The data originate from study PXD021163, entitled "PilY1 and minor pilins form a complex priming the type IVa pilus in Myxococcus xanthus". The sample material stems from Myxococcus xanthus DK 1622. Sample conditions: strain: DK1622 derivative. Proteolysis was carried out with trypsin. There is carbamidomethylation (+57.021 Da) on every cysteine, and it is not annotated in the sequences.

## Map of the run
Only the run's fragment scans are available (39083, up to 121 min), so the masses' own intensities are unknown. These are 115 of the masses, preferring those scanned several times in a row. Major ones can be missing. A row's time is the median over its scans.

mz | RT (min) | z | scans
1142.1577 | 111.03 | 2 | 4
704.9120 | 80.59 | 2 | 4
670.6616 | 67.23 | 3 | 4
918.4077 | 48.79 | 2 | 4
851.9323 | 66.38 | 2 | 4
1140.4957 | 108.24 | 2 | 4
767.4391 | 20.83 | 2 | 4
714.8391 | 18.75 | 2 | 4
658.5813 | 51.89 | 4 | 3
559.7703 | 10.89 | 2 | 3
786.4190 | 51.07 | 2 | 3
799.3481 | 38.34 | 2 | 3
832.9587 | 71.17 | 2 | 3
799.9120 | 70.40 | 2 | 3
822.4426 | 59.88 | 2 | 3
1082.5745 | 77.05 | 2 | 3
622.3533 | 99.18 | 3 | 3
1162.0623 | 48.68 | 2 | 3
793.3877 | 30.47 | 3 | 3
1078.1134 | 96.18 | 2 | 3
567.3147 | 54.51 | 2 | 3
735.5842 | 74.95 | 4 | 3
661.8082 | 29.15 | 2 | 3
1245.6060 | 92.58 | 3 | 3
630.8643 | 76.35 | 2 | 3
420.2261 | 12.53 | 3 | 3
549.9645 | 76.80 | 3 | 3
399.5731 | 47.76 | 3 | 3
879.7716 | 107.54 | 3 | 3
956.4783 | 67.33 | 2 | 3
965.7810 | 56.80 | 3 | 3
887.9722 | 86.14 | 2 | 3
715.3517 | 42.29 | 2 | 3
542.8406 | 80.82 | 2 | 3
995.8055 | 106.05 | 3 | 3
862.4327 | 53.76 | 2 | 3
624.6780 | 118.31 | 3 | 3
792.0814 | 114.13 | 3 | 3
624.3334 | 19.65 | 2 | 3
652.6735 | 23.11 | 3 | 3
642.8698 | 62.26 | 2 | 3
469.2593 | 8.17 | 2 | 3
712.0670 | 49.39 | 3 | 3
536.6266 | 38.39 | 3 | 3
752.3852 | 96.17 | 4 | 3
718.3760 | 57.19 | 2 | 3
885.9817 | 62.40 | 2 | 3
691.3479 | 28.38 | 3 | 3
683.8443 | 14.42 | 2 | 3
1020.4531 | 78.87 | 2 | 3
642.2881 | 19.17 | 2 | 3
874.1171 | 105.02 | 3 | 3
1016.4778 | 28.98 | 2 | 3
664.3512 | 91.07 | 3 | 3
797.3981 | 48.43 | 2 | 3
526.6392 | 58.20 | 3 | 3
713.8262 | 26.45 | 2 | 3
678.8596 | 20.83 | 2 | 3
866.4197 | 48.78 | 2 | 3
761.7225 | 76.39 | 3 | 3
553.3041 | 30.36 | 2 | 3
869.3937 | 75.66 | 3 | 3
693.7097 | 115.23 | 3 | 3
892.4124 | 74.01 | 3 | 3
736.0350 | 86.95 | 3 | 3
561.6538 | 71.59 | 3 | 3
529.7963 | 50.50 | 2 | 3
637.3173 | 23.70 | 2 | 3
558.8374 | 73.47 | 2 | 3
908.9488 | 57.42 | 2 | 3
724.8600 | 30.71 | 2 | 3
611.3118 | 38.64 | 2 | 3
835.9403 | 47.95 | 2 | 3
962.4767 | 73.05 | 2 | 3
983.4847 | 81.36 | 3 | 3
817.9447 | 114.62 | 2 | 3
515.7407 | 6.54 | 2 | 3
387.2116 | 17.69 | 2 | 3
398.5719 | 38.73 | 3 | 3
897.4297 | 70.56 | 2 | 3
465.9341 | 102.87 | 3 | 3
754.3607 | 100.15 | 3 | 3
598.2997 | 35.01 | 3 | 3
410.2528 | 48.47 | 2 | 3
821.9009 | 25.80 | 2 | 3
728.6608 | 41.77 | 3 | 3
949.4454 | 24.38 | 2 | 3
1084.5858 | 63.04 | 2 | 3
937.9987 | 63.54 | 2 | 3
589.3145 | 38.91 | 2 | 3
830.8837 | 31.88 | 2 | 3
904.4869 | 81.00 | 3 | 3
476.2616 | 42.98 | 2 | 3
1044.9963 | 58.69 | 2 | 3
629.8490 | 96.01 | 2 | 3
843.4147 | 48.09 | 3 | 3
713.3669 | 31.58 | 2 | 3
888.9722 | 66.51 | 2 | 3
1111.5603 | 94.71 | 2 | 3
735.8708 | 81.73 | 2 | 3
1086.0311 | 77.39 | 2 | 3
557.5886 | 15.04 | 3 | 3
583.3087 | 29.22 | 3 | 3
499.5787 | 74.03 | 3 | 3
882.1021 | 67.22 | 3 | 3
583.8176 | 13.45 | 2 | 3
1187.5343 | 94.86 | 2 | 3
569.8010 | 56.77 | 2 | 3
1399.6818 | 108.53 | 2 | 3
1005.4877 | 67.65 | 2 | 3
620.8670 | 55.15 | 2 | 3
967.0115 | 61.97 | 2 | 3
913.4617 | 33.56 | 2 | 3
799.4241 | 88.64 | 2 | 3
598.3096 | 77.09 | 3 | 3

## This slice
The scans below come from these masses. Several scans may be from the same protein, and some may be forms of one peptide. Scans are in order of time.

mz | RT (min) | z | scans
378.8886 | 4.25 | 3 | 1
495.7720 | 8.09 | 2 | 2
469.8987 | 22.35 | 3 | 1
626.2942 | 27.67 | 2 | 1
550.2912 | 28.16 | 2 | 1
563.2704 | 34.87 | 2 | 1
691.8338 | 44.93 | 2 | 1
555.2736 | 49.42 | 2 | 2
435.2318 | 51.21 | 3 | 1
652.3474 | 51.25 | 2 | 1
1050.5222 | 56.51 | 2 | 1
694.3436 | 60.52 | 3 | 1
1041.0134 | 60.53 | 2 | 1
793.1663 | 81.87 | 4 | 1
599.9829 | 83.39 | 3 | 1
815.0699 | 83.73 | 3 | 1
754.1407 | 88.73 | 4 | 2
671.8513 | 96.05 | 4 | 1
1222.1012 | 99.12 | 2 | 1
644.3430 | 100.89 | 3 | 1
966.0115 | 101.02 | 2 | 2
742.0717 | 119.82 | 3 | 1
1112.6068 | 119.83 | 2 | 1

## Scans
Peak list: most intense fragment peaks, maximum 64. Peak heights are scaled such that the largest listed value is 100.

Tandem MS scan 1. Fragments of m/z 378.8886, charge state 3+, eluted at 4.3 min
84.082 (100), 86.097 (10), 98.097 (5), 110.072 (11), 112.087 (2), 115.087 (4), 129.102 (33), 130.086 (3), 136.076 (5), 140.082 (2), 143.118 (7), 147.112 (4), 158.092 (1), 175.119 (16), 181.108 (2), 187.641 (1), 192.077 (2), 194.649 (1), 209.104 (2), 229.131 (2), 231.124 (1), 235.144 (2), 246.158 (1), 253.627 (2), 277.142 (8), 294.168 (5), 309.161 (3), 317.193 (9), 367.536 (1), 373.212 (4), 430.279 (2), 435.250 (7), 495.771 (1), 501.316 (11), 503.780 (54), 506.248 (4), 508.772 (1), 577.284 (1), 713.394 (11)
Interpreted peaks: {"immonium K-NH3": 84.08, "immonium L/I": 86.10, "immonium H": 110.07, "immonium R-NH3": 112.09, "y1-NH3": 158.09, "y1": 175.12, "y2-NH3": 229.13, "y2": 246.16, "int HR": 294.17, "b5-NH3²⁺": 309.16, "y3": 317.19, "parent-NH3³⁺": 373.21, "y4": 430.28, "y8²⁺": 435.25, "y5": 501.32, "y9²⁺": 503.78, "int HRPD": 506.25, "y7": 713.39}
Top hit: KHRPDAIAAR
Probability: 99%
Alternative assignments: none found

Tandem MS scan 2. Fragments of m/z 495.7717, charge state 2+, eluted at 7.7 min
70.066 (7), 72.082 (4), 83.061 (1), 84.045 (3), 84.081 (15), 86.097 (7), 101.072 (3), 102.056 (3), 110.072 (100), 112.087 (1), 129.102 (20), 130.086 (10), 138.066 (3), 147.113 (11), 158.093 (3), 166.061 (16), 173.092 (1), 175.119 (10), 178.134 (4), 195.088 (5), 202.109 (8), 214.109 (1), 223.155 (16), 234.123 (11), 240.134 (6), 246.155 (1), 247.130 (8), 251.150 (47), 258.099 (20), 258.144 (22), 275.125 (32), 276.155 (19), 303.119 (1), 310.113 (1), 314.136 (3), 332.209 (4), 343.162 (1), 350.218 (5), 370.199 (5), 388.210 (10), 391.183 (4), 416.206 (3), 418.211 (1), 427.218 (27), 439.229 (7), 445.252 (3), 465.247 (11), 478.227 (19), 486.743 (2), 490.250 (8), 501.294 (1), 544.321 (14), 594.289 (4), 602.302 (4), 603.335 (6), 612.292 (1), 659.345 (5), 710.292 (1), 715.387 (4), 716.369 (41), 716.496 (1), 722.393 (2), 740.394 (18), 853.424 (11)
Interpreted peaks: {"immonium V": 72.08, "immonium E-H2O": 84.05, "immonium K-NH3": 84.08, "immonium L/I": 86.10, "immonium E": 102.06, "immonium H": 110.07, "y1-H2O": 129.10, "y1-NH3": 130.09, "y1": 147.11, "a2": 223.16, "int HH-CO": 247.13, "b2": 251.15, "y2-H2O": 258.14, "int HH": 275.13, "y2": 276.16, "int HLV": 350.22, "b3-H2O": 370.20, "b3": 388.21, "y3": 391.18, "y7²⁺": 439.23, "int HLVD": 465.25, "y4": 490.25, "b4": 501.29, "y5": 603.34, "b6": 715.39, "y6": 740.39}
Top hit: LHHLVDEK
Probability: 99%
Alternative assignments: none found

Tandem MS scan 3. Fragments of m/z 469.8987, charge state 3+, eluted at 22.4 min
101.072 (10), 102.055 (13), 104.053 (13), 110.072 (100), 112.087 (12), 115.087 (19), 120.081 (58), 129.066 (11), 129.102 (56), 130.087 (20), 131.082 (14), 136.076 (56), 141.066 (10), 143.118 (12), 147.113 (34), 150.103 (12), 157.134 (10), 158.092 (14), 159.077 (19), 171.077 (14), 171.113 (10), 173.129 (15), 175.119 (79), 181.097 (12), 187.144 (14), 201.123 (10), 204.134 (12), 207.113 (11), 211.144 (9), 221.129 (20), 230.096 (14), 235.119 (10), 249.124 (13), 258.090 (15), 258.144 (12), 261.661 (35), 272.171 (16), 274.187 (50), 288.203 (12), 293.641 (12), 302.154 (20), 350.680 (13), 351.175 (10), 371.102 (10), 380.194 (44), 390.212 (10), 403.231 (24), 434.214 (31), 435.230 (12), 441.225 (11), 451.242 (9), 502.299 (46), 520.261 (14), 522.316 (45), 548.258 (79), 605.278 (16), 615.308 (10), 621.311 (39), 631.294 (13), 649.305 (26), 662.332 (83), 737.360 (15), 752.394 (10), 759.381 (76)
Interpreted peaks: {"immonium E": 102.06, "immonium R-NH3": 112.09, "immonium Y": 136.08, "y1-NH3": 158.09, "y1": 175.12, "y2": 274.19, "y6²⁺": 380.19, "y3": 403.23, "b4": 434.21, "y4": 502.30, "a5": 520.26, "b5": 548.26, "a6": 621.31, "b6-H2O": 631.29, "b6": 649.31, "y5": 662.33, "y6": 759.38}
Top hit: RYGGNTPCVEVR
Probability: 99%
Alternative assignments: none found

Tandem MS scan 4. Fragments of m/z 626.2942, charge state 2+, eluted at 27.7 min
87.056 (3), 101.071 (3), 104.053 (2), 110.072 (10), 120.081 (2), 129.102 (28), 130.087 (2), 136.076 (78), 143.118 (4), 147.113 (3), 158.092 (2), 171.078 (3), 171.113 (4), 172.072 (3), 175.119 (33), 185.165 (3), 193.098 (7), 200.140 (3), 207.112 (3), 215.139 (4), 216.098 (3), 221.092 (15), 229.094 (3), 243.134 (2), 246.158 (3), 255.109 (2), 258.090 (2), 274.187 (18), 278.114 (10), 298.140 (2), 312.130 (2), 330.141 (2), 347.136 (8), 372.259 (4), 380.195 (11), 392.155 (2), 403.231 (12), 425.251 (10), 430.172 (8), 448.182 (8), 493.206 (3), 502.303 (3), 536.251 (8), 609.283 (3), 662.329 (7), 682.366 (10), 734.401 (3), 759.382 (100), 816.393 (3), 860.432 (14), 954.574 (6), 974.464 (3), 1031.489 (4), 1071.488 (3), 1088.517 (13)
Compared with scan 3, the neutral mass is about 156.10 Da lighter. The peaks in common include scan 3's y1, y2, y3, y4, y5, y6 and y6²⁺. Shifted by that mass: scan 3's b4 to 278.11 (b3 here), b5 to 392.16 (b4 here), b6 to 493.21 (b5 here).
Interpreted peaks: {"immonium N": 87.06, "immonium Y": 136.08, "y1-NH3": 158.09, "int GN": 172.07, "y1": 175.12, "a2": 193.10, "int NT": 216.10, "b2": 221.09, "int GGN": 229.09, "int PC": 258.09, "y2": 274.19, "b3": 278.11, "int GGNT": 330.14, "y6²⁺": 380.20, "b4": 392.16, "y3": 403.23, "b5": 493.21, "y4": 502.30, "y10-NH3²⁺": 536.25, "y5": 662.33, "y6": 759.38, "y7": 860.43, "y9": 1031.49, "y10-NH3": 1071.49, "y10": 1088.52}
Top hit: YGGNTPCVEVR
Probability: 99%
Alternative assignments: none found

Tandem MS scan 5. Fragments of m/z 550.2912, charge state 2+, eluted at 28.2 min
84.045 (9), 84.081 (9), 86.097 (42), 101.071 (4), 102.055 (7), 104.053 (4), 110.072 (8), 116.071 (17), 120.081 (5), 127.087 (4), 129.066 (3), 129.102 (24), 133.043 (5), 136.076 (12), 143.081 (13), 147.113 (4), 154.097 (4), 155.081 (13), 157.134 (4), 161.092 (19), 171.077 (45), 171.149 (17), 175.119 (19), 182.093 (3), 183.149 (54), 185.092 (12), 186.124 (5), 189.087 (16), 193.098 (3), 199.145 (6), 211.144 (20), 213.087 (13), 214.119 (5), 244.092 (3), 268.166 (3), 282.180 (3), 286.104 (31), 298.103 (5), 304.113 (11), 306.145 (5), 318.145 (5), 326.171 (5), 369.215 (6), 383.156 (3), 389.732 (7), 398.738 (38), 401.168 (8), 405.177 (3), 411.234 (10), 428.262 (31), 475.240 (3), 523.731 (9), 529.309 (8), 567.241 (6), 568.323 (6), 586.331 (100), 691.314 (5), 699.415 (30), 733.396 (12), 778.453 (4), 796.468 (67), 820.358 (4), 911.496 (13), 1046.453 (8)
Interpreted peaks: {"immonium L/I": 86.10, "int PG-CO": 127.09, "int PG": 155.08, "a2": 161.09, "b2-H2O": 171.08, "y1": 175.12, "int PI-CO": 183.15, "int DP-CO": 185.09, "b2": 189.09, "int PI": 211.14, "int DP": 213.09, "int PIG": 268.17, "b3-H2O": 286.10, "b3": 304.11, "int DPI": 326.17, "int PIGT": 369.22, "b4-H2O": 383.16, "y8-H2O²⁺": 389.73, "y8²⁺": 398.74, "b4": 401.17, "y4-NH3": 411.23, "y4": 428.26, "y5": 529.31, "y6-H2O": 568.32, "y6": 586.33, "y7": 699.42, "y8-H2O": 778.45, "y8": 796.47, "y9": 911.50}
Top hit: STDPIGTPGVR
Probability: 99%
Alternative assignments: none found
Probable co-eluting peptide: VVPGYSPEESEHYR (3+, m/z 550.26): b2 199.15, y3 475.24, y5 691.31, y6 820.36, y8 1046.45

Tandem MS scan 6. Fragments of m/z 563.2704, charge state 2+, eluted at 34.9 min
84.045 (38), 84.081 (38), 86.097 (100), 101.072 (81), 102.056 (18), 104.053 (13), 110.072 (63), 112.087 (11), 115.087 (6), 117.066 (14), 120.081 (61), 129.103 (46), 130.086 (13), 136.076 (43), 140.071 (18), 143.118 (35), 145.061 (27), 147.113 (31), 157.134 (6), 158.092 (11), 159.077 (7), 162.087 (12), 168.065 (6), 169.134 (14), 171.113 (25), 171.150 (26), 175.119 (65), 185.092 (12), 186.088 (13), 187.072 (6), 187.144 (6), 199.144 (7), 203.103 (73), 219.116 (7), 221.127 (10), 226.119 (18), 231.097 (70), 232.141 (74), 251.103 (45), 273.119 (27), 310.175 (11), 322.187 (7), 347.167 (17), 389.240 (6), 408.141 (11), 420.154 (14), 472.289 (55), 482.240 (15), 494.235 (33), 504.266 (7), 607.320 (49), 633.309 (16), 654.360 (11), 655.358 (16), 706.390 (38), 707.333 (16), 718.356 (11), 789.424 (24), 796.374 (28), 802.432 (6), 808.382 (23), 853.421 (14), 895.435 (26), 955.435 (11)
Interpreted peaks: {"immonium Q-NH3": 84.05, "immonium L/I": 86.10, "immonium Q": 101.07, "immonium M": 104.05, "immonium R-NH3": 112.09, "a2": 117.07, "immonium F": 120.08, "b2": 145.06, "y1-NH3": 158.09, "y1": 175.12, "y2": 232.14, "b3": 273.12, "y3": 347.17, "b4": 420.15, "y8-H2O²⁺": 482.24, "y4": 494.24, "y5": 607.32, "y6": 706.39, "y7-CH4SO": 789.42, "y7": 853.42}
Top hit: SGQM(+15.99)VLFDGR
Probability: 99%
Alternative assignments: none found

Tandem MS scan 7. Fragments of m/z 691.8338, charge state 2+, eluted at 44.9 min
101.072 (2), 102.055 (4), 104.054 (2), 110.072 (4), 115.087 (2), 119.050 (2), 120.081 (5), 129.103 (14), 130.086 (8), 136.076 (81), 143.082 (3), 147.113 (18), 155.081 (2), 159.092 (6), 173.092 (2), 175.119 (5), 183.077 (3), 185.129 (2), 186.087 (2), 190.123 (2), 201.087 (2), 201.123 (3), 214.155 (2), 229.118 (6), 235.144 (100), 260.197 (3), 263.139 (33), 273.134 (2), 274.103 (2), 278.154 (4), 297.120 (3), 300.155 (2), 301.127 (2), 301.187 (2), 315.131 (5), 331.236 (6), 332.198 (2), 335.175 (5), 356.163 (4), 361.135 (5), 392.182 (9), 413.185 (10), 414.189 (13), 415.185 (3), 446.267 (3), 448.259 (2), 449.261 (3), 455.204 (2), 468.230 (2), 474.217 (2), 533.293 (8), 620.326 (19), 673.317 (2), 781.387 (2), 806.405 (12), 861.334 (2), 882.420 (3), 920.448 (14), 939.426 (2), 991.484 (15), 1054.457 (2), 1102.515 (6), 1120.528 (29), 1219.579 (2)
Interpreted peaks: {"immonium E": 102.06, "y1-H2O": 129.10, "y1-NH3": 130.09, "immonium Y": 136.08, "y1": 147.11, "immonium W": 159.09, "int EA-CO": 173.09, "int EA-H2O": 183.08, "int AI": 185.13, "int AN": 186.09, "int EA": 201.09, "int VE-CO": 201.12, "int VE": 229.12, "a2": 235.14, "y2": 260.20, "b2": 263.14, "int NW-CO": 273.13, "int SDA": 274.10, "int EAN-H2O": 297.12, "int VEA": 300.16, "int NW": 301.13, "int EAN": 315.13, "y3": 331.24, "int SSDA": 361.14, "b3": 392.18, "y5": 533.29, "y6": 620.33, "y7": 806.41, "y8": 920.45, "y9": 991.48, "y10-H2O": 1102.52, "y10": 1120.53}
Top hit: YVEANWSSDAIK
Probability: 99%
Alternative assignments: none found

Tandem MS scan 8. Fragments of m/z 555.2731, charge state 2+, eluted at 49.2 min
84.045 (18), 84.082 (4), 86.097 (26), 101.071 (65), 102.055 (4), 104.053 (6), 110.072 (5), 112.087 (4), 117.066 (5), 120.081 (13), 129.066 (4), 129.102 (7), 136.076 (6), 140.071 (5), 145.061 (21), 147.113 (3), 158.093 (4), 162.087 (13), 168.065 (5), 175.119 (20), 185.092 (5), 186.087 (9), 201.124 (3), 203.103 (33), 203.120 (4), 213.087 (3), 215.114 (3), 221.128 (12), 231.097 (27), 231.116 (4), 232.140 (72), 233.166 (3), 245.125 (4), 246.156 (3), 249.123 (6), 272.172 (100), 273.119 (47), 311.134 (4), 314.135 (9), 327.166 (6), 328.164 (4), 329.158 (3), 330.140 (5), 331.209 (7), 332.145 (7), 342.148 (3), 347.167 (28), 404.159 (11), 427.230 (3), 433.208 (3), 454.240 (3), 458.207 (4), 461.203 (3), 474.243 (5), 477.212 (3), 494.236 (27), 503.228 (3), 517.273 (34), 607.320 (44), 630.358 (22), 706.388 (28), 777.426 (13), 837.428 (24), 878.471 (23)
Compared with scan 6, this peptide measures about 15.99 Da lighter. Recurring here: that scan's b2, b3, y1, y2, y3, y4, y5 and y6. Shifted by that mass: that scan's b4 to 404.16, y7 to 837.43.
Interpreted peaks: {"immonium Q-NH3": 84.05, "immonium L/I": 86.10, "immonium Q": 101.07, "immonium M": 104.05, "immonium R-NH3": 112.09, "a2": 117.07, "immonium F": 120.08, "b2": 145.06, "y1-NH3": 158.09, "y1": 175.12, "int GQ": 186.09, "int MV-CO": 203.12, "y2-NH3": 215.11, "int MV": 231.12, "y2": 232.14, "a3": 245.13, "b3": 273.12, "y3-H2O": 329.16, "y3-NH3": 330.14, "y3": 347.17, "b4": 404.16, "int LFDG": 433.21, "y8-H2O²⁺": 474.24, "y4-NH3": 477.21, "y4": 494.24, "b5": 503.23, "y5": 607.32, "y6": 706.39, "y7": 837.43}
Top hit: SGQMVLFDGR
Probability: 99%
Alternative assignments: none found
Probable co-eluting peptide: TETFLGEVGR (2+, m/z 554.78): b2 231.10, y3 331.21, b3 332.15, y5 517.27, y6 630.36, y7 777.43, y8 878.47

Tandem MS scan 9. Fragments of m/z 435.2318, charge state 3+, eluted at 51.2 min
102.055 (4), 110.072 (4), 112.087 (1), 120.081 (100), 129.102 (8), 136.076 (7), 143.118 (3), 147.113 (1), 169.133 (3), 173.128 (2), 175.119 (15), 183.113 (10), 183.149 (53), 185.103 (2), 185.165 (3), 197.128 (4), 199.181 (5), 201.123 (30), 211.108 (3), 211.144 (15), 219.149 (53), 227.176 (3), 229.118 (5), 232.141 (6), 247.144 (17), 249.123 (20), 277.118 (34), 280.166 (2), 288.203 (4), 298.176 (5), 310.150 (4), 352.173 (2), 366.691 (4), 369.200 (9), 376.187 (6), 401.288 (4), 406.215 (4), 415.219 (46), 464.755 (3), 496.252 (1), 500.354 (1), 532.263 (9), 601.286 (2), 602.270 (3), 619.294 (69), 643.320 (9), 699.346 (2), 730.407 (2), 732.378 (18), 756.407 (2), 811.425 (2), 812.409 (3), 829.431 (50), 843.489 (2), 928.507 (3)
Interpreted peaks: {"immonium E": 102.06, "immonium H": 110.07, "immonium R-NH3": 112.09, "immonium F": 120.08, "immonium Y": 136.08, "int VP-CO": 169.13, "int IS-CO": 173.13, "y1": 175.12, "int IS-H2O": 183.11, "int PI-CO": 183.15, "y3²⁺": 185.10, "int VP": 197.13, "int IS": 201.12, "int EV-H2O": 211.11, "int PI": 211.14, "a2": 219.15, "int EV": 229.12, "y2": 232.14, "b2": 247.14, "int FE-CO": 249.12, "int FE": 277.12, "int PIS-H2O": 280.17, "int PIS": 298.18, "y5²⁺": 310.15, "y3-NH3": 352.17, "y6²⁺": 366.69, "y3": 369.20, "b3": 376.19, "y7-H2O²⁺": 406.22, "y7²⁺": 415.22, "y8²⁺": 464.76, "y4": 532.26, "y5-H2O": 601.29, "y5-NH3": 602.27, "y5": 619.29, "y6": 732.38, "y7-H2O": 811.43, "y7-NH3": 812.41, "y7": 829.43, "y8": 928.51}
Top hit: VFEVPISYHGR
Probability: 99%
Alternative assignments: none found

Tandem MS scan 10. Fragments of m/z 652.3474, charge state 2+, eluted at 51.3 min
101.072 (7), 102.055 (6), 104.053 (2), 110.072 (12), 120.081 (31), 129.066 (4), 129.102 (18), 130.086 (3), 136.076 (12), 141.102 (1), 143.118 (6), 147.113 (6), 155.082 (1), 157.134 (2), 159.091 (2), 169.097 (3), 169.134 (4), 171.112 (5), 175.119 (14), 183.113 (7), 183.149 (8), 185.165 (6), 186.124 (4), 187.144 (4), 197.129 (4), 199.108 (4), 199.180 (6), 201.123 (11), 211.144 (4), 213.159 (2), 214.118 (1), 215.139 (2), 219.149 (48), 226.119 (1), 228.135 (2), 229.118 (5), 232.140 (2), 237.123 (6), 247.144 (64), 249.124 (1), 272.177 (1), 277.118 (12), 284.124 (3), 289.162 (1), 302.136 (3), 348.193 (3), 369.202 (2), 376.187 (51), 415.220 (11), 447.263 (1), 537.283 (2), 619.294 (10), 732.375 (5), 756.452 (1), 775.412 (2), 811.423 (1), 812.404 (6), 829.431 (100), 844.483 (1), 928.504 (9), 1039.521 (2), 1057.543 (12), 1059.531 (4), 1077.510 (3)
The same neutral mass as scan 9, in a different charge state and at about the same time. The peaks in common include scan 9's y1, y2, y3, y5, y6, y7, y7²⁺ and y8.
Interpreted peaks: {"immonium E": 102.06, "immonium H": 110.07, "immonium F": 120.08, "immonium Y": 136.08, "int VP-CO": 169.13, "y1": 175.12, "int IS-H2O": 183.11, "int PI-CO": 183.15, "int VP": 197.13, "int IS": 201.12, "int PI": 211.14, "a2": 219.15, "int EV": 229.12, "y2": 232.14, "b2": 247.14, "int FE-CO": 249.12, "int FE": 277.12, "a3": 348.19, "y3": 369.20, "b3": 376.19, "y7²⁺": 415.22, "y5": 619.29, "y6": 732.38, "y7-H2O": 811.42, "y7-NH3": 812.40, "y7": 829.43, "y8": 928.50, "y9": 1057.54}
Top hit: VFEVPISYHGR
Probability: 90%
Alternative assignments: none found

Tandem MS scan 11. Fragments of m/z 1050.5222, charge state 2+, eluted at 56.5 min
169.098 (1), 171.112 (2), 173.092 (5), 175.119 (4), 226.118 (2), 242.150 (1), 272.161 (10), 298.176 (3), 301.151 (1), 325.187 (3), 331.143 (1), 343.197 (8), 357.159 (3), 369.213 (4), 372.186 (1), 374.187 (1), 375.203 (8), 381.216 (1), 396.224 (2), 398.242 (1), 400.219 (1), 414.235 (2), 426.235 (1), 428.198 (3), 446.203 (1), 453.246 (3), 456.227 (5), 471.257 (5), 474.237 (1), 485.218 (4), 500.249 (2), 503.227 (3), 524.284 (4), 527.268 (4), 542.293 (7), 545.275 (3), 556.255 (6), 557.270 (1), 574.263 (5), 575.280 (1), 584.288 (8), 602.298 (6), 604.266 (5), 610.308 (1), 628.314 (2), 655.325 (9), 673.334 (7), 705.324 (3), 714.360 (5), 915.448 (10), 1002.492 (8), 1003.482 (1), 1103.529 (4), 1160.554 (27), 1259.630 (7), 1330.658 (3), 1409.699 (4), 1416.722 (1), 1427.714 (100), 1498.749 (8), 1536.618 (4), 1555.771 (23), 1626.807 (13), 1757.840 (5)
Interpreted peaks: {"int AP": 169.10, "int AV": 171.11, "b2": 173.09, "y1": 175.12, "int GAP": 226.12, "int AVA": 242.15, "b3": 272.16, "int SPL": 298.18, "b4-H2O": 325.19, "int AMAG": 331.14, "b4": 343.20, "int PLTG": 369.21, "y3": 375.20, "int PAVGT": 426.24, "b5-H2O": 456.23, "b5": 474.24, "b6-H2O": 527.27, "b6": 545.28, "b7-H2O": 584.29, "b7": 602.30, "y6": 604.27, "b8-H2O": 655.33, "b8": 673.33, "y15²⁺": 714.36, "y9": 915.45, "y10": 1002.49, "y11": 1103.53, "y12": 1160.55, "y13": 1259.63, "y14": 1330.66, "y15-H2O": 1409.70, "y15": 1427.71, "y16": 1498.75, "y17": 1555.77, "y18": 1626.81, "y19": 1757.84}
Top hit: TAVAMAGAPAVGTSPLTGGDAER
Probability: 99%
Alternative assignments: none found

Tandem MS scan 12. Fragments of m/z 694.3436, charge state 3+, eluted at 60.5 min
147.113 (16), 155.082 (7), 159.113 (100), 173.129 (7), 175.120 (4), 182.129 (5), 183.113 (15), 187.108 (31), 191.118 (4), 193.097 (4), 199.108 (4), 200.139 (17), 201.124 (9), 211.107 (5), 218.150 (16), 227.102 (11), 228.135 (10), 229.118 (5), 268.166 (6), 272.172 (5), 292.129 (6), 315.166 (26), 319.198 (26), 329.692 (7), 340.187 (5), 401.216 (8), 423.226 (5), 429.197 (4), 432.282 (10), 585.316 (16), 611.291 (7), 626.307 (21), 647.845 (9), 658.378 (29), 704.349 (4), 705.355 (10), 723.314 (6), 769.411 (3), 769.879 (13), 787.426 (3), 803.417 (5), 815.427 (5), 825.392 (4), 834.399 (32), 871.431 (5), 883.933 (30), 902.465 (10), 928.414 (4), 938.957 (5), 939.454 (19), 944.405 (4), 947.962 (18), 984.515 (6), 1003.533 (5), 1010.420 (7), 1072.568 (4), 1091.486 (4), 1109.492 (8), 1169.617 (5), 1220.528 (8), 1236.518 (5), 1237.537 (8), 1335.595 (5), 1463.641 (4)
Interpreted peaks: {"y1": 147.11, "a2": 159.11, "b2": 187.11, "int EP-CO": 199.11, "y2-H2O": 200.14, "y2-NH3": 201.12, "int VE-H2O": 211.11, "y2": 218.15, "int EP": 227.10, "int VQ": 228.14, "int VE": 229.12, "b3": 315.17, "y3": 319.20, "y6²⁺": 329.69, "int PEI": 340.19, "y4": 432.28, "y11²⁺": 647.85, "y6": 658.38, "y12²⁺": 705.36, "y7-H2O": 769.41, "y13²⁺": 769.88, "y7": 787.43, "y14²⁺": 834.40, "y15²⁺": 883.93, "y16-H2O²⁺": 938.96, "y16-NH3²⁺": 939.45, "y16²⁺": 947.96}
Top hit: SVQVEEDRFGFEPEITAK
Probability: 99%
Alternative assignments: none found

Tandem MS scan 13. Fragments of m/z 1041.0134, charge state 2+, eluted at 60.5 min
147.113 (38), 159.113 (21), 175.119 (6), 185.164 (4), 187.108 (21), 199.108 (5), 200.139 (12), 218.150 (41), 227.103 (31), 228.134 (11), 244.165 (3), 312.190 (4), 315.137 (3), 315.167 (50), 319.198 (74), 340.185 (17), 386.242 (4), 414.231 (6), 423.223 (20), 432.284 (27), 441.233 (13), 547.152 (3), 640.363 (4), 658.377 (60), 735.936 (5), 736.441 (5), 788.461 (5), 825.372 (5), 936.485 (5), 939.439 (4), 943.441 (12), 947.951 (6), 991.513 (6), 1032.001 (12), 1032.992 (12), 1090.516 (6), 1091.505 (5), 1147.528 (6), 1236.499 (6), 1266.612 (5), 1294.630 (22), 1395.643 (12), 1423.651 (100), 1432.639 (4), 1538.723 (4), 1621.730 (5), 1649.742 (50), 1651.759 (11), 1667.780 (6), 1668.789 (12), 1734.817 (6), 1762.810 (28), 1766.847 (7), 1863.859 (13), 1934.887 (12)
Same neutral mass as scan 12, in a different charge state and at about the same time. Recurring here: scan 12's b2, b3, y1, y2, y3, y4, y6 and y16²⁺.
Interpreted peaks: {"y1": 147.11, "a2": 159.11, "b2": 187.11, "int EP-CO": 199.11, "y2-H2O": 200.14, "y2": 218.15, "int EP": 227.10, "int VQ": 228.13, "b3": 315.17, "y3": 319.20, "int PEI": 340.19, "a4": 386.24, "b4": 414.23, "y4": 432.28, "int PEIT": 441.23, "y6-H2O": 640.36, "y6": 658.38, "b14²⁺": 825.37, "y16-NH3²⁺": 939.44, "b8": 943.44, "y16²⁺": 947.95, "y9": 991.51, "parent-H2O²⁺": 1032.00, "b9": 1090.52, "b10": 1147.53, "a11": 1266.61, "b11": 1294.63, "a12": 1395.64, "b12": 1423.65, "y13": 1538.72, "b14": 1649.74, "y14": 1667.78, "b15": 1762.81, "y15": 1766.85, "b16": 1863.86, "b17": 1934.89}
Top hit: SVQVEEDRFGFEPEITAK
Probability: 99%
Alternative assignments: none found

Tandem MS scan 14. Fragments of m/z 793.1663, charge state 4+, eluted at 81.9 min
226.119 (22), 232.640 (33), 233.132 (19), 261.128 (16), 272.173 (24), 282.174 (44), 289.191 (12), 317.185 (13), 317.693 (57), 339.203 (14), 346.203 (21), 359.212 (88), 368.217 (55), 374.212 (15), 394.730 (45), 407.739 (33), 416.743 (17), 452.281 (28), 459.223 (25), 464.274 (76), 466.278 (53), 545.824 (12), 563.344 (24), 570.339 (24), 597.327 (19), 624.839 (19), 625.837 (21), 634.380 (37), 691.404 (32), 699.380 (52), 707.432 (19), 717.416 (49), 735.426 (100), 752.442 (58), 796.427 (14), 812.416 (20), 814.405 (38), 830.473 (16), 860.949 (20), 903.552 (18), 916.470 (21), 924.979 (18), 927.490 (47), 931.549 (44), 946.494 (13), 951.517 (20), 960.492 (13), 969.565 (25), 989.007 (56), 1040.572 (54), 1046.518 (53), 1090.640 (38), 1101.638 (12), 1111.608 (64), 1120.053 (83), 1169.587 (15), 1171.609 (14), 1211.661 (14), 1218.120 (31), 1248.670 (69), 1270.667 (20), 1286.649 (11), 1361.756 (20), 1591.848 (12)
Interpreted peaks: {"b4²⁺": 232.64, "y2": 272.17, "b5²⁺": 282.17, "b6²⁺": 317.69, "int QLP": 339.20, "b7-H2O²⁺": 359.21, "b7²⁺": 368.22, "b8-H2O²⁺": 407.74, "b8²⁺": 416.74, "int PVFD": 459.22, "b4": 464.27, "b9²⁺": 466.28, "b5": 563.34, "y5": 570.34, "b11²⁺": 597.33, "y11²⁺": 624.84, "b12²⁺": 625.84, "b6": 634.38, "y6": 699.38, "a7": 707.43, "b7-H2O": 717.42, "b7": 735.43, "y14²⁺": 796.43, "y22³⁺": 812.42, "y7": 814.41, "y15²⁺": 860.95, "a9": 903.55, "y16-NH3²⁺": 916.47, "y16²⁺": 924.98, "y8": 927.49, "b9": 931.55, "y17²⁺": 960.49, "y18²⁺": 989.01, "y9": 1040.57, "y19²⁺": 1046.52, "y10": 1111.61, "y20²⁺": 1120.05, "y21²⁺": 1169.59, "y22²⁺": 1218.12, "y11": 1248.67, "y12": 1361.76, "y14": 1591.85}
Top hit: RGIHVATPVFDGAQETEIHALLDEGQLPR
Probability: 99%
Alternative assignments: none found

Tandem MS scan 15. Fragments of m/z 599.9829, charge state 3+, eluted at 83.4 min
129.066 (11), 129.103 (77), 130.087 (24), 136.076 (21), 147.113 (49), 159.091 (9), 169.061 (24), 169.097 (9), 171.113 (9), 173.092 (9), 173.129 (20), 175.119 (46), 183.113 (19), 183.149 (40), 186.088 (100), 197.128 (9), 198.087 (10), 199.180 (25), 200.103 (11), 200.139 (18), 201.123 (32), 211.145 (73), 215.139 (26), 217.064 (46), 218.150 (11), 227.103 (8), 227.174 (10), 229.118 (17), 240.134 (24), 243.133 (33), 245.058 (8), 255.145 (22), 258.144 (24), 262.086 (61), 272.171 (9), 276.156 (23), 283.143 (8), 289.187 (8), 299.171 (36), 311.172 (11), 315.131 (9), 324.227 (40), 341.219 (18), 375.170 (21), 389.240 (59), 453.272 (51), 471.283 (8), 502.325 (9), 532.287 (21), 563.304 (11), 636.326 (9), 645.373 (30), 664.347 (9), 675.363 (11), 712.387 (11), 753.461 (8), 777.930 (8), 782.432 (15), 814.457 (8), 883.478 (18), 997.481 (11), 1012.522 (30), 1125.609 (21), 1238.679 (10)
Interpreted peaks: {"y1-H2O": 129.10, "y1-NH3": 130.09, "y1": 147.11, "immonium W": 159.09, "b2-CH4SO": 198.09, "y2-H2O": 200.14, "y2-NH3": 201.12, "y2": 218.15, "b2-NH3": 245.06, "b2": 262.09, "y3": 289.19, "int IGQ": 299.17, "b3-CH4SO": 311.17, "b3": 375.17, "y5": 532.29, "y10²⁺": 563.30, "y6": 645.37, "y12-NH3²⁺": 675.36, "y13²⁺": 712.39, "y7": 782.43, "y8": 883.48, "y9": 1012.52, "y10": 1125.61, "y11": 1238.68}
Top hit: M(+15.99)NIGQILETHLGWAAK
Probability: 99%
Alternative assignments: none found

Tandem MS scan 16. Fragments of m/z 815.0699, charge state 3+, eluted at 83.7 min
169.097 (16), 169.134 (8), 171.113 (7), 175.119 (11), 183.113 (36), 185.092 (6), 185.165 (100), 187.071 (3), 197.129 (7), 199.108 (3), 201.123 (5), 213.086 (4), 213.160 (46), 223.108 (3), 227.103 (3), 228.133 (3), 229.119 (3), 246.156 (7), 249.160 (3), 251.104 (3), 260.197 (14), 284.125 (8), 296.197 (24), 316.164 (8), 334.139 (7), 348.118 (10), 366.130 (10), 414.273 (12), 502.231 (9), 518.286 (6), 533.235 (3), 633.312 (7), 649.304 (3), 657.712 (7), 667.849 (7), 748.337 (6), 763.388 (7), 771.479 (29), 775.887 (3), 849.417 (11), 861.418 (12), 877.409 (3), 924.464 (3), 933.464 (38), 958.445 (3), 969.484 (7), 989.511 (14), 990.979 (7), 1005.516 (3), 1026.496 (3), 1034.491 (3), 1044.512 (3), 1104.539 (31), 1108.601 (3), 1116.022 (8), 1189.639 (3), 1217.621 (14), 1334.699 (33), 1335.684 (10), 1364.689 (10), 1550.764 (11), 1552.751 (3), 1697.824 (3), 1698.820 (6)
Interpreted peaks: {"int PA": 169.10, "int DP-CO": 185.09, "a2": 185.17, "int GE": 187.07, "int LD-CO": 201.12, "int DP": 213.09, "b2": 213.16, "int YS-CO": 223.11, "int LD": 229.12, "int YS": 251.10, "y2": 260.20, "int DPA": 284.13, "int PAF": 316.16, "int FGE": 334.14, "int YSD-H2O": 348.12, "int YSD": 366.13, "int PAFGE": 502.23, "y4": 518.29, "y5": 633.31, "y6": 748.34, "y13²⁺": 775.89, "y14²⁺": 849.42, "y7": 861.42, "y16-H2O²⁺": 924.46, "y16²⁺": 933.46, "y8": 989.51, "y17²⁺": 990.98, "y18²⁺": 1034.49, "y9": 1104.54, "y19²⁺": 1116.02, "y10": 1217.62, "y11": 1364.69, "y13": 1550.76, "y14": 1697.82, "y14+i": 1698.82}
Top hit: VIYSDPAFGEFLDKLDDEEIK
Probability: 99%
Alternative assignments: none found

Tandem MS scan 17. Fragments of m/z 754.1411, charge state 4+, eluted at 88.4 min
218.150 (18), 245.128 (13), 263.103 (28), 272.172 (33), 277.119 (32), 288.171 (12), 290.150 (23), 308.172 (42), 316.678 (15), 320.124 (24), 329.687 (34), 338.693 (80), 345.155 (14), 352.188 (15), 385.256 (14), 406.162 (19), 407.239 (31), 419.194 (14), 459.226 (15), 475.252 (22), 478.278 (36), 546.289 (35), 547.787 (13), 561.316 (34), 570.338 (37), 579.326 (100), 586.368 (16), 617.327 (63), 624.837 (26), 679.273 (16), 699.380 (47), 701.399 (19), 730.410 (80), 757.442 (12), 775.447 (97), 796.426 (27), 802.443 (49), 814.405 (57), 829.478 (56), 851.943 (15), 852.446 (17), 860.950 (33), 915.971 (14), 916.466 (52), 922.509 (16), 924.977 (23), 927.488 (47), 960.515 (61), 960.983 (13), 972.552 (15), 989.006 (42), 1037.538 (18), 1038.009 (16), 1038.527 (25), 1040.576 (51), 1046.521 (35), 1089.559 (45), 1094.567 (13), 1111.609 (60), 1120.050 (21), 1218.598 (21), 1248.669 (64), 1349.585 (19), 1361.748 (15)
Relative to scan 14, this peptide measures about 156.10 Da lighter. Recurring here: that scan's y11²⁺, y12, y14²⁺, y15²⁺, y16²⁺, y18²⁺, y19²⁺ and y20²⁺. Moved by the same mass, divided by the ion's charge: that scan's b4 to 308.17 (b3 here), b5 to 407.24 (b4 here), b6 to 478.28 (b5 here), b7 to 579.33 (b6 here), b8²⁺ to 338.69 (b7²⁺ here).
Interpreted peaks: {"int FD": 263.10, "y2": 272.17, "b3": 308.17, "int FDG": 320.12, "b7-H2O²⁺": 329.69, "b7²⁺": 338.69, "y3": 385.26, "b4": 407.24, "int VFDG": 419.19, "int PVFD": 459.23, "b5": 478.28, "b11²⁺": 547.79, "b6-H2O": 561.32, "y5": 570.34, "b6": 579.33, "y11²⁺": 624.84, "y6": 699.38, "b8-H2O": 757.44, "b8": 775.45, "y14²⁺": 796.43, "y7": 814.41, "y15-H2O²⁺": 851.94, "y15-H2O²⁺+i": 852.45, "y15²⁺": 860.95, "y16-H2O²⁺": 915.97, "y16-NH3²⁺": 916.47, "b9": 922.51, "y16²⁺": 924.98, "y8": 927.49, "y18²⁺": 989.01, "b10": 1037.54, "y19-NH3²⁺": 1038.01, "y9": 1040.58, "y19²⁺": 1046.52, "b11": 1094.57, "y10": 1111.61, "y20²⁺": 1120.05, "y11": 1248.67, "y12": 1361.75}
Top hit: GIHVATPVFDGAQETEIHALLDEGQLPR
Probability: 99%
Alternative assignments: none found

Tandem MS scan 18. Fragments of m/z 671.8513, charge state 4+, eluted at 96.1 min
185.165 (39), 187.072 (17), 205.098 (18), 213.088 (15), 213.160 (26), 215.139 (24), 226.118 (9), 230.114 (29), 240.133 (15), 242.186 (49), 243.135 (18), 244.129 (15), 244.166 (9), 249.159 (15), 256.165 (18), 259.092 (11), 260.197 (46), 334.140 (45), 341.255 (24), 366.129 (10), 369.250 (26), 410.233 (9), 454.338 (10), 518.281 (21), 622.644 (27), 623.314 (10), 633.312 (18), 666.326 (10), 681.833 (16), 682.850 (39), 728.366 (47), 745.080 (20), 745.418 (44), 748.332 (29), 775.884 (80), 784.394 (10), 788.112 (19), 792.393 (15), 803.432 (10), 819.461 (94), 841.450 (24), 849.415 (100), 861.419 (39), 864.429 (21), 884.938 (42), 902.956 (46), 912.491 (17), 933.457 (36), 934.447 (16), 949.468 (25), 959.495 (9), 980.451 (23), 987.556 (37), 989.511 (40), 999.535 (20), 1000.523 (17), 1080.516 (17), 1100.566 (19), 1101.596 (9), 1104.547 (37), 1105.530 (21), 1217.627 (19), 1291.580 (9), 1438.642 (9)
Compared with scan 16, the neutral mass is about 241.19 Da heavier. The peaks in common include that scan's y6, y7, y8, y9, y10, y13²⁺, y14²⁺ and y16²⁺. Moved by the same mass: scan 16's b2 to 454.34 (b4 here).
Interpreted peaks: {"int VI-CO": 185.17, "int GE": 187.07, "int FG": 205.10, "int DP": 213.09, "int VI": 213.16, "int EI-CO": 215.14, "b2": 242.19, "int EI": 243.14, "int DK": 244.13, "int EE": 259.09, "y2": 260.20, "int FGE": 334.14, "b3": 341.26, "int YSD": 366.13, "b7²⁺": 410.23, "b4": 454.34, "y4": 518.28, "y16³⁺": 622.64, "y5": 633.31, "y11²⁺": 682.85, "y6": 748.33, "y13²⁺": 775.88, "b7": 819.46, "y14²⁺": 849.42, "y7": 861.42, "y15²⁺": 884.94, "b16²⁺": 912.49, "y16²⁺": 933.46, "b9": 987.56, "y8": 989.51, "y9": 1104.55, "y10": 1217.63}
Top hit: LKVIYSDPAFGEFLDKLDDEEIK
Probability: 99%
Alternative assignments: none found

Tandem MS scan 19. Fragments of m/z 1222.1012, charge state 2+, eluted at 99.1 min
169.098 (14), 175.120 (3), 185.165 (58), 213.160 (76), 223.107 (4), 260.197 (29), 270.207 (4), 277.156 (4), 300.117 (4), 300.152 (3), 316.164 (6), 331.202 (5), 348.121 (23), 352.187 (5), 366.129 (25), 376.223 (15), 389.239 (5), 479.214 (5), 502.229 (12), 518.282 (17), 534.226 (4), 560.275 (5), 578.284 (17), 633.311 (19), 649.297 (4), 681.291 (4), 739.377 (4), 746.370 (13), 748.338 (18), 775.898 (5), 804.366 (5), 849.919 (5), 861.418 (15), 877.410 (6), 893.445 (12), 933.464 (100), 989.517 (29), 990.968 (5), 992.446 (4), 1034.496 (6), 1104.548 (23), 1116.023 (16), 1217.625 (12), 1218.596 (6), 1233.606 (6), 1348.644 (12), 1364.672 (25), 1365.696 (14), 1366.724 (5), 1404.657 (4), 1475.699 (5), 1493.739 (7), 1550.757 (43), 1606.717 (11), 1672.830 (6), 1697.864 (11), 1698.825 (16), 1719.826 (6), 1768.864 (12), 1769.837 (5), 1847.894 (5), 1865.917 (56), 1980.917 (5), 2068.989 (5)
The same neutral mass as scan 16, in a different charge state, but 15 min later. Recurring here: that scan's y8, y9, y10, y13, y16²⁺, y17²⁺, y18²⁺ and y19²⁺.
Interpreted peaks: {"int PA": 169.10, "a2": 185.17, "b2": 213.16, "y2": 260.20, "int IY": 277.16, "int SDP": 300.12, "int PAF": 316.16, "int YSD-H2O": 348.12, "int YSD": 366.13, "b3": 376.22, "y3": 389.24, "int IYSD": 479.21, "int PAFGE": 502.23, "y4": 518.28, "b5-H2O": 560.28, "b5": 578.28, "y5": 633.31, "int PAFGEF": 649.30, "b7": 746.37, "y6": 748.34, "y7": 861.42, "b8": 893.45, "y16²⁺": 933.46, "y8": 989.52, "y17²⁺": 990.97, "y18²⁺": 1034.50, "y9": 1104.55, "y19²⁺": 1116.02, "y10": 1217.63, "y12": 1493.74, "y13": 1550.76, "y15": 1768.86, "y16-H2O": 1847.89, "y16": 1865.92}
Top hit: VIYSDPAFGEFLDKLDDEEIK
Probability: 99%
Alternative assignments: none found

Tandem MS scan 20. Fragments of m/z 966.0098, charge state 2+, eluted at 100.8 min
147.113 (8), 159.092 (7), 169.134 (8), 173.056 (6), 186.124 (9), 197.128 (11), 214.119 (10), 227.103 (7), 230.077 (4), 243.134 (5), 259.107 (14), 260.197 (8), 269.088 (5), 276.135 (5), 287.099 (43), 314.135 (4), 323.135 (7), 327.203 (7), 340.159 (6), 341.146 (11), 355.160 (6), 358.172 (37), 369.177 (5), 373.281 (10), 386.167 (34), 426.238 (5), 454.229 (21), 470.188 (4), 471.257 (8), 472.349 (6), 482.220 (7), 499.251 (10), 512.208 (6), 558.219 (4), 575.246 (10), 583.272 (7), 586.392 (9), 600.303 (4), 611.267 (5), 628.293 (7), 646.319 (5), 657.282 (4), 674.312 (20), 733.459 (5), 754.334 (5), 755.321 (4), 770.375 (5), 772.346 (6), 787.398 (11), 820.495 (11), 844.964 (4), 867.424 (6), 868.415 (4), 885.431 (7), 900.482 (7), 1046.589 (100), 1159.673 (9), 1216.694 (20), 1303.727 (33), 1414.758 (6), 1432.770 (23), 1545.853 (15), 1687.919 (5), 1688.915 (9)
Interpreted peaks: {"y1": 147.11, "b2": 173.06, "int NV-CO": 186.12, "int NV": 214.12, "int PE": 227.10, "int DN": 230.08, "int LE": 243.13, "a3": 259.11, "y2": 260.20, "b3-H2O": 269.09, "b3": 287.10, "int PES": 314.14, "int NVL": 327.20, "a4": 358.17, "y3": 373.28, "b4": 386.17, "a5": 471.26, "y4": 472.35, "b5-NH3": 482.22, "b5": 499.25, "int PESFN": 575.25, "y5": 586.39, "a6": 600.30, "b6-NH3": 611.27, "b6": 628.29, "int PESFNV": 674.31, "y6": 733.46, "b8-H2O": 754.33, "b8-NH3": 755.32, "b8": 772.35, "y7": 820.50, "b9-H2O": 867.42, "b9": 885.43, "y9": 1046.59, "y10": 1159.67, "y11": 1216.69, "y12": 1303.73, "y13-H2O": 1414.76, "y13": 1432.77, "y14": 1545.85}
Top hit: GDNVLESGLPESFNVLLK
Probability: 99%
Alternative assignments: none found

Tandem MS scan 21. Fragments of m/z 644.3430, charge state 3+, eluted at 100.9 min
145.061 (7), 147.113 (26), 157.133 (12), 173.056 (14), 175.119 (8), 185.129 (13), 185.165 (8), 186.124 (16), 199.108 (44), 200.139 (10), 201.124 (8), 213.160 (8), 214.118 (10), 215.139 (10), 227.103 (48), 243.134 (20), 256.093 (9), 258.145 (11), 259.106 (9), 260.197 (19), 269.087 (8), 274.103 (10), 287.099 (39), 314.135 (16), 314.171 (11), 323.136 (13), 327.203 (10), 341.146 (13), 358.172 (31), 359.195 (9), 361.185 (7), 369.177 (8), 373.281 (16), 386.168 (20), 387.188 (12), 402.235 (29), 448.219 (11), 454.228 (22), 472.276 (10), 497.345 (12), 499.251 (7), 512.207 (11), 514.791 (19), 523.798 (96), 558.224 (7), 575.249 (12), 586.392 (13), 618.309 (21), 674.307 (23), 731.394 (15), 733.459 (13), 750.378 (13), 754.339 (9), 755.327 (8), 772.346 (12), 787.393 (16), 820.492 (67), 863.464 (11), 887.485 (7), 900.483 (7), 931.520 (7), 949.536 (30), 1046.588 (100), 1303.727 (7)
Same neutral mass as scan 20, at another charge and at about the same time. Shared peaks include scan 20's y1, y2, y3, y5, y6, y7, y9 and y12.
Interpreted peaks: {"a2": 145.06, "y1": 147.11, "b2": 173.06, "int VL-CO": 185.17, "int NV-CO": 186.12, "int PE-CO": 199.11, "int VL": 213.16, "int NV": 214.12, "int LE-CO": 215.14, "int PE": 227.10, "int LE": 243.13, "int ESG-H2O": 256.09, "int SGL": 258.15, "a3": 259.11, "y2": 260.20, "b3-H2O": 269.09, "int ESG": 274.10, "b3": 287.10, "int PES": 314.14, "int NVL": 327.20, "a4": 358.17, "int FNV": 361.19, "y3": 373.28, "b4": 386.17, "int LESG": 387.19, "y7-NH3²⁺": 402.24, "int SFNV": 448.22, "b5": 499.25, "y9-H2O²⁺": 514.79, "y9²⁺": 523.80, "int PESFN": 575.25, "y5": 586.39, "y6": 733.46, "b8-H2O": 754.34, "b8-NH3": 755.33, "b8": 772.35, "y7": 820.49, "y8-H2O": 931.52, "y8": 949.54, "y9": 1046.59, "y12": 1303.73}
Top hit: GDNVLESGLPESFNVLLK
Probability: 99%
Alternative assignments: none found

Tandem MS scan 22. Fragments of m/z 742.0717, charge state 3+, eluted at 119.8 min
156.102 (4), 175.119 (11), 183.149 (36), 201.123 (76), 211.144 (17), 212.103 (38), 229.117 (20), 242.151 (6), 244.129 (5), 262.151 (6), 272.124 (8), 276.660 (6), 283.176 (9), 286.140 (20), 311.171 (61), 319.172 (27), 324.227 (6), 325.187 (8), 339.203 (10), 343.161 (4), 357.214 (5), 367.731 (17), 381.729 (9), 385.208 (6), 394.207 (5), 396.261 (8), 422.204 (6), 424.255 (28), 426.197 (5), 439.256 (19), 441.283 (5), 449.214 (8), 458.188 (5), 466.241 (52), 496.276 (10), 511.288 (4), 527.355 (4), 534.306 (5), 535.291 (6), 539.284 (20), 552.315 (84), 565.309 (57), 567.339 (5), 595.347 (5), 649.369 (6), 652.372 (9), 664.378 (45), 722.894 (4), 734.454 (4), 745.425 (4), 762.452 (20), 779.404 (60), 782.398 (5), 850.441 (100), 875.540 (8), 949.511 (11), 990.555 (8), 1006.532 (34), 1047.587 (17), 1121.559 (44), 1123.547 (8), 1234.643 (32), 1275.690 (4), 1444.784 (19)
Interpreted peaks: {"y1": 175.12, "int IP-CO": 183.15, "a2": 201.12, "int IP": 211.14, "int PN": 212.10, "b2": 229.12, "int IQ": 242.15, "y2": 262.15, "int DGV": 272.12, "int IDG": 286.14, "int PNV": 311.17, "y3": 319.17, "int PII": 324.23, "int IPN": 325.19, "int IQP": 339.20, "int DGVA": 343.16, "int IDGV": 385.21, "b4-H2O": 422.20, "int IPNV": 424.26, "int PIID": 439.26, "y4-NH3": 449.21, "y4": 466.24, "int PIIDG": 496.28, "a5": 511.29, "b5": 539.28, "int PNVIQ": 552.32, "y5": 565.31, "int PIIDGV": 595.35, "int PNVIQP": 649.37, "b6": 652.37, "y6": 664.38, "y14²⁺": 722.89, "y7": 779.40, "y8": 850.44, "y9": 949.51, "b9": 990.56, "y10": 1006.53, "y11": 1121.56, "y12": 1234.64, "b12": 1275.69, "y14": 1444.78}
Top hit: DIPNVIQPIIDGVADVVFGSR
Probability: 99%
Alternative assignments: none found

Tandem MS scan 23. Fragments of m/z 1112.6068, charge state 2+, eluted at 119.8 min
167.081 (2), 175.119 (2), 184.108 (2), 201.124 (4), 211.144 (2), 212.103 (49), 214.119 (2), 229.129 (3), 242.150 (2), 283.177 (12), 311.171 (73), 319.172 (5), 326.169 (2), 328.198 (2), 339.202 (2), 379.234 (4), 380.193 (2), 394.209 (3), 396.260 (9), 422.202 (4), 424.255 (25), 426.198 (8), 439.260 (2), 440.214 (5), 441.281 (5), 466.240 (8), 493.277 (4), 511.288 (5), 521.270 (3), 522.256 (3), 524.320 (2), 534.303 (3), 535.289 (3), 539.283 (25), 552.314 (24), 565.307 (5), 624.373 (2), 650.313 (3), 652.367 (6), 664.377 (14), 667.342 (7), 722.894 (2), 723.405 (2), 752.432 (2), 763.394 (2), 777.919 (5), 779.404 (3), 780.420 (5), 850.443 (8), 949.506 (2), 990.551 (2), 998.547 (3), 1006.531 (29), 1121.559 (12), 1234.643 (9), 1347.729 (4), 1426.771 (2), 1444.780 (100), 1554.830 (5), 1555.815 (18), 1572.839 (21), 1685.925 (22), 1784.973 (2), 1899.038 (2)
Same neutral mass as scan 22, in a different charge state and at about the same time. Recurring here: scan 22's y7, y8, y9, y10, y11, y12, y14 and y14²⁺.
Interpreted peaks: {"y1": 175.12, "int PN-CO": 184.11, "a2": 201.12, "int IP": 211.14, "int PN": 212.10, "int NV": 214.12, "int IQ": 242.15, "int PNV": 311.17, "y3": 319.17, "b3": 326.17, "int IQP": 339.20, "b4-H2O": 422.20, "int IPNV": 424.26, "b4": 440.21, "y4": 466.24, "a5": 511.29, "b5-H2O": 521.27, "b5-NH3": 522.26, "b5": 539.28, "int PNVIQ": 552.31, "y5": 565.31, "a6": 624.37, "b6": 652.37, "y6": 664.38, "y14²⁺": 722.89, "a7": 752.43, "b7-NH3": 763.39, "y15-H2O²⁺": 777.92, "y7": 779.40, "b7": 780.42, "y8": 850.44, "y9": 949.51, "y19²⁺": 998.55, "y10": 1006.53, "y11": 1121.56, "y12": 1234.64, "y13": 1347.73, "y14-H2O": 1426.77, "y14": 1444.78, "y15-H2O": 1554.83, "y15-NH3": 1555.82, "y15": 1572.84, "y16": 1685.93, "y18": 1899.04}
Top hit: DIPNVIQPIIDGVADVVFGSR
Probability: 99%
Alternative assignments: none found

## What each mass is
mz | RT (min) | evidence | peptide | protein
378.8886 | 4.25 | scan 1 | KHRPDAIAAR | Metallo-beta-lactamase family protein (Q1D4N4)
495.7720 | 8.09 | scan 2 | LHHLVDEK | rpoB
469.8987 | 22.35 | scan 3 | RYGGNTPCVEVR | Metallo-beta-lactamase family protein (Q1D4N4)
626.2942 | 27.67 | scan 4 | YGGNTPCVEVR | Metallo-beta-lactamase family protein (Q1D4N4)
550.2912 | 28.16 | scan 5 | STDPIGTPGVR | ccmF
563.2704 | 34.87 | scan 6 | SGQM(+15.99)VLFDGR | rpoB
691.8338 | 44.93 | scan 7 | YVEANWSSDAIK | rpoB
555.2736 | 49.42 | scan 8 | SGQMVLFDGR | rpoB
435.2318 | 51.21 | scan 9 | VFEVPISYHGR | Glycosyl transferase, group 2 family protein (Q1CXH2)
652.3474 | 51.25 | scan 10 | VFEVPISYHGR | Glycosyl transferase, group 2 family protein (Q1CXH2)
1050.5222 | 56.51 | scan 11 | TAVAMAGAPAVGTSPLTGGDAER | ccmF
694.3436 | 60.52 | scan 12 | SVQVEEDRFGFEPEITAK | Glycosyl transferase, group 2 family protein (Q1CXH2)
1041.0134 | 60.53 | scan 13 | SVQVEEDRFGFEPEITAK | Glycosyl transferase, group 2 family protein (Q1CXH2)
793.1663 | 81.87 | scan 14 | RGIHVATPVFDGAQETEIHALLDEGQLPR | rpoB
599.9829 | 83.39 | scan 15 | M(+15.99)NIGQILETHLGWAAK | rpoB
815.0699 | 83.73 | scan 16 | VIYSDPAFGEFLDKLDDEEIK | rpoB
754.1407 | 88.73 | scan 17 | GIHVATPVFDGAQETEIHALLDEGQLPR | rpoB
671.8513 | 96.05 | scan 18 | LKVIYSDPAFGEFLDKLDDEEIK | rpoB
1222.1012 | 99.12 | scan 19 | VIYSDPAFGEFLDKLDDEEIK | rpoB
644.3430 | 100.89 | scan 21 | GDNVLESGLPESFNVLLK | rpoB
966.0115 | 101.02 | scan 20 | GDNVLESGLPESFNVLLK | rpoB
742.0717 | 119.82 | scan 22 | DIPNVIQPIIDGVADVVFGSR | Glycosyl transferase, group 2 family protein (Q1CXH2)
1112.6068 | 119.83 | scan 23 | DIPNVIQPIIDGVADVVFGSR | Glycosyl transferase, group 2 family protein (Q1CXH2)

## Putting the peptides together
- Scans 1, 3 and 4: 3 peptides of Metallo-beta-lactamase family protein (MXAN_4214, Q1D4N4). These scans cover residues 23-34 and 261-270 of its 277 residues.
- Scans 2, 6, 7, 8, 14, 15, 16, 17, 18, 19, 20 and 21: 9 peptides of DNA-directed RNA polymerase subunit beta (rpoB, Q1D7U3). These scans cover residues 1148-1163, 1172-1183, 1186-1208, 1216-1254, 1273-1280 and 1349-1366 of its 1408 residues.
- Scans 5 and 11: 2 peptides of Cytochrome c-type biogenesis protein CcmF (ccmF, Q1D7C1). These scans cover residues 583-593 and 648-670 of its 673 residues.
- Scans 9, 10, 12, 13, 22 and 23: 3 peptides of Glycosyl transferase, group 2 family protein (MXAN_6784, Q1CXH2). These scans cover residues 108-128, 177-194 and 202-212 of its 239 residues.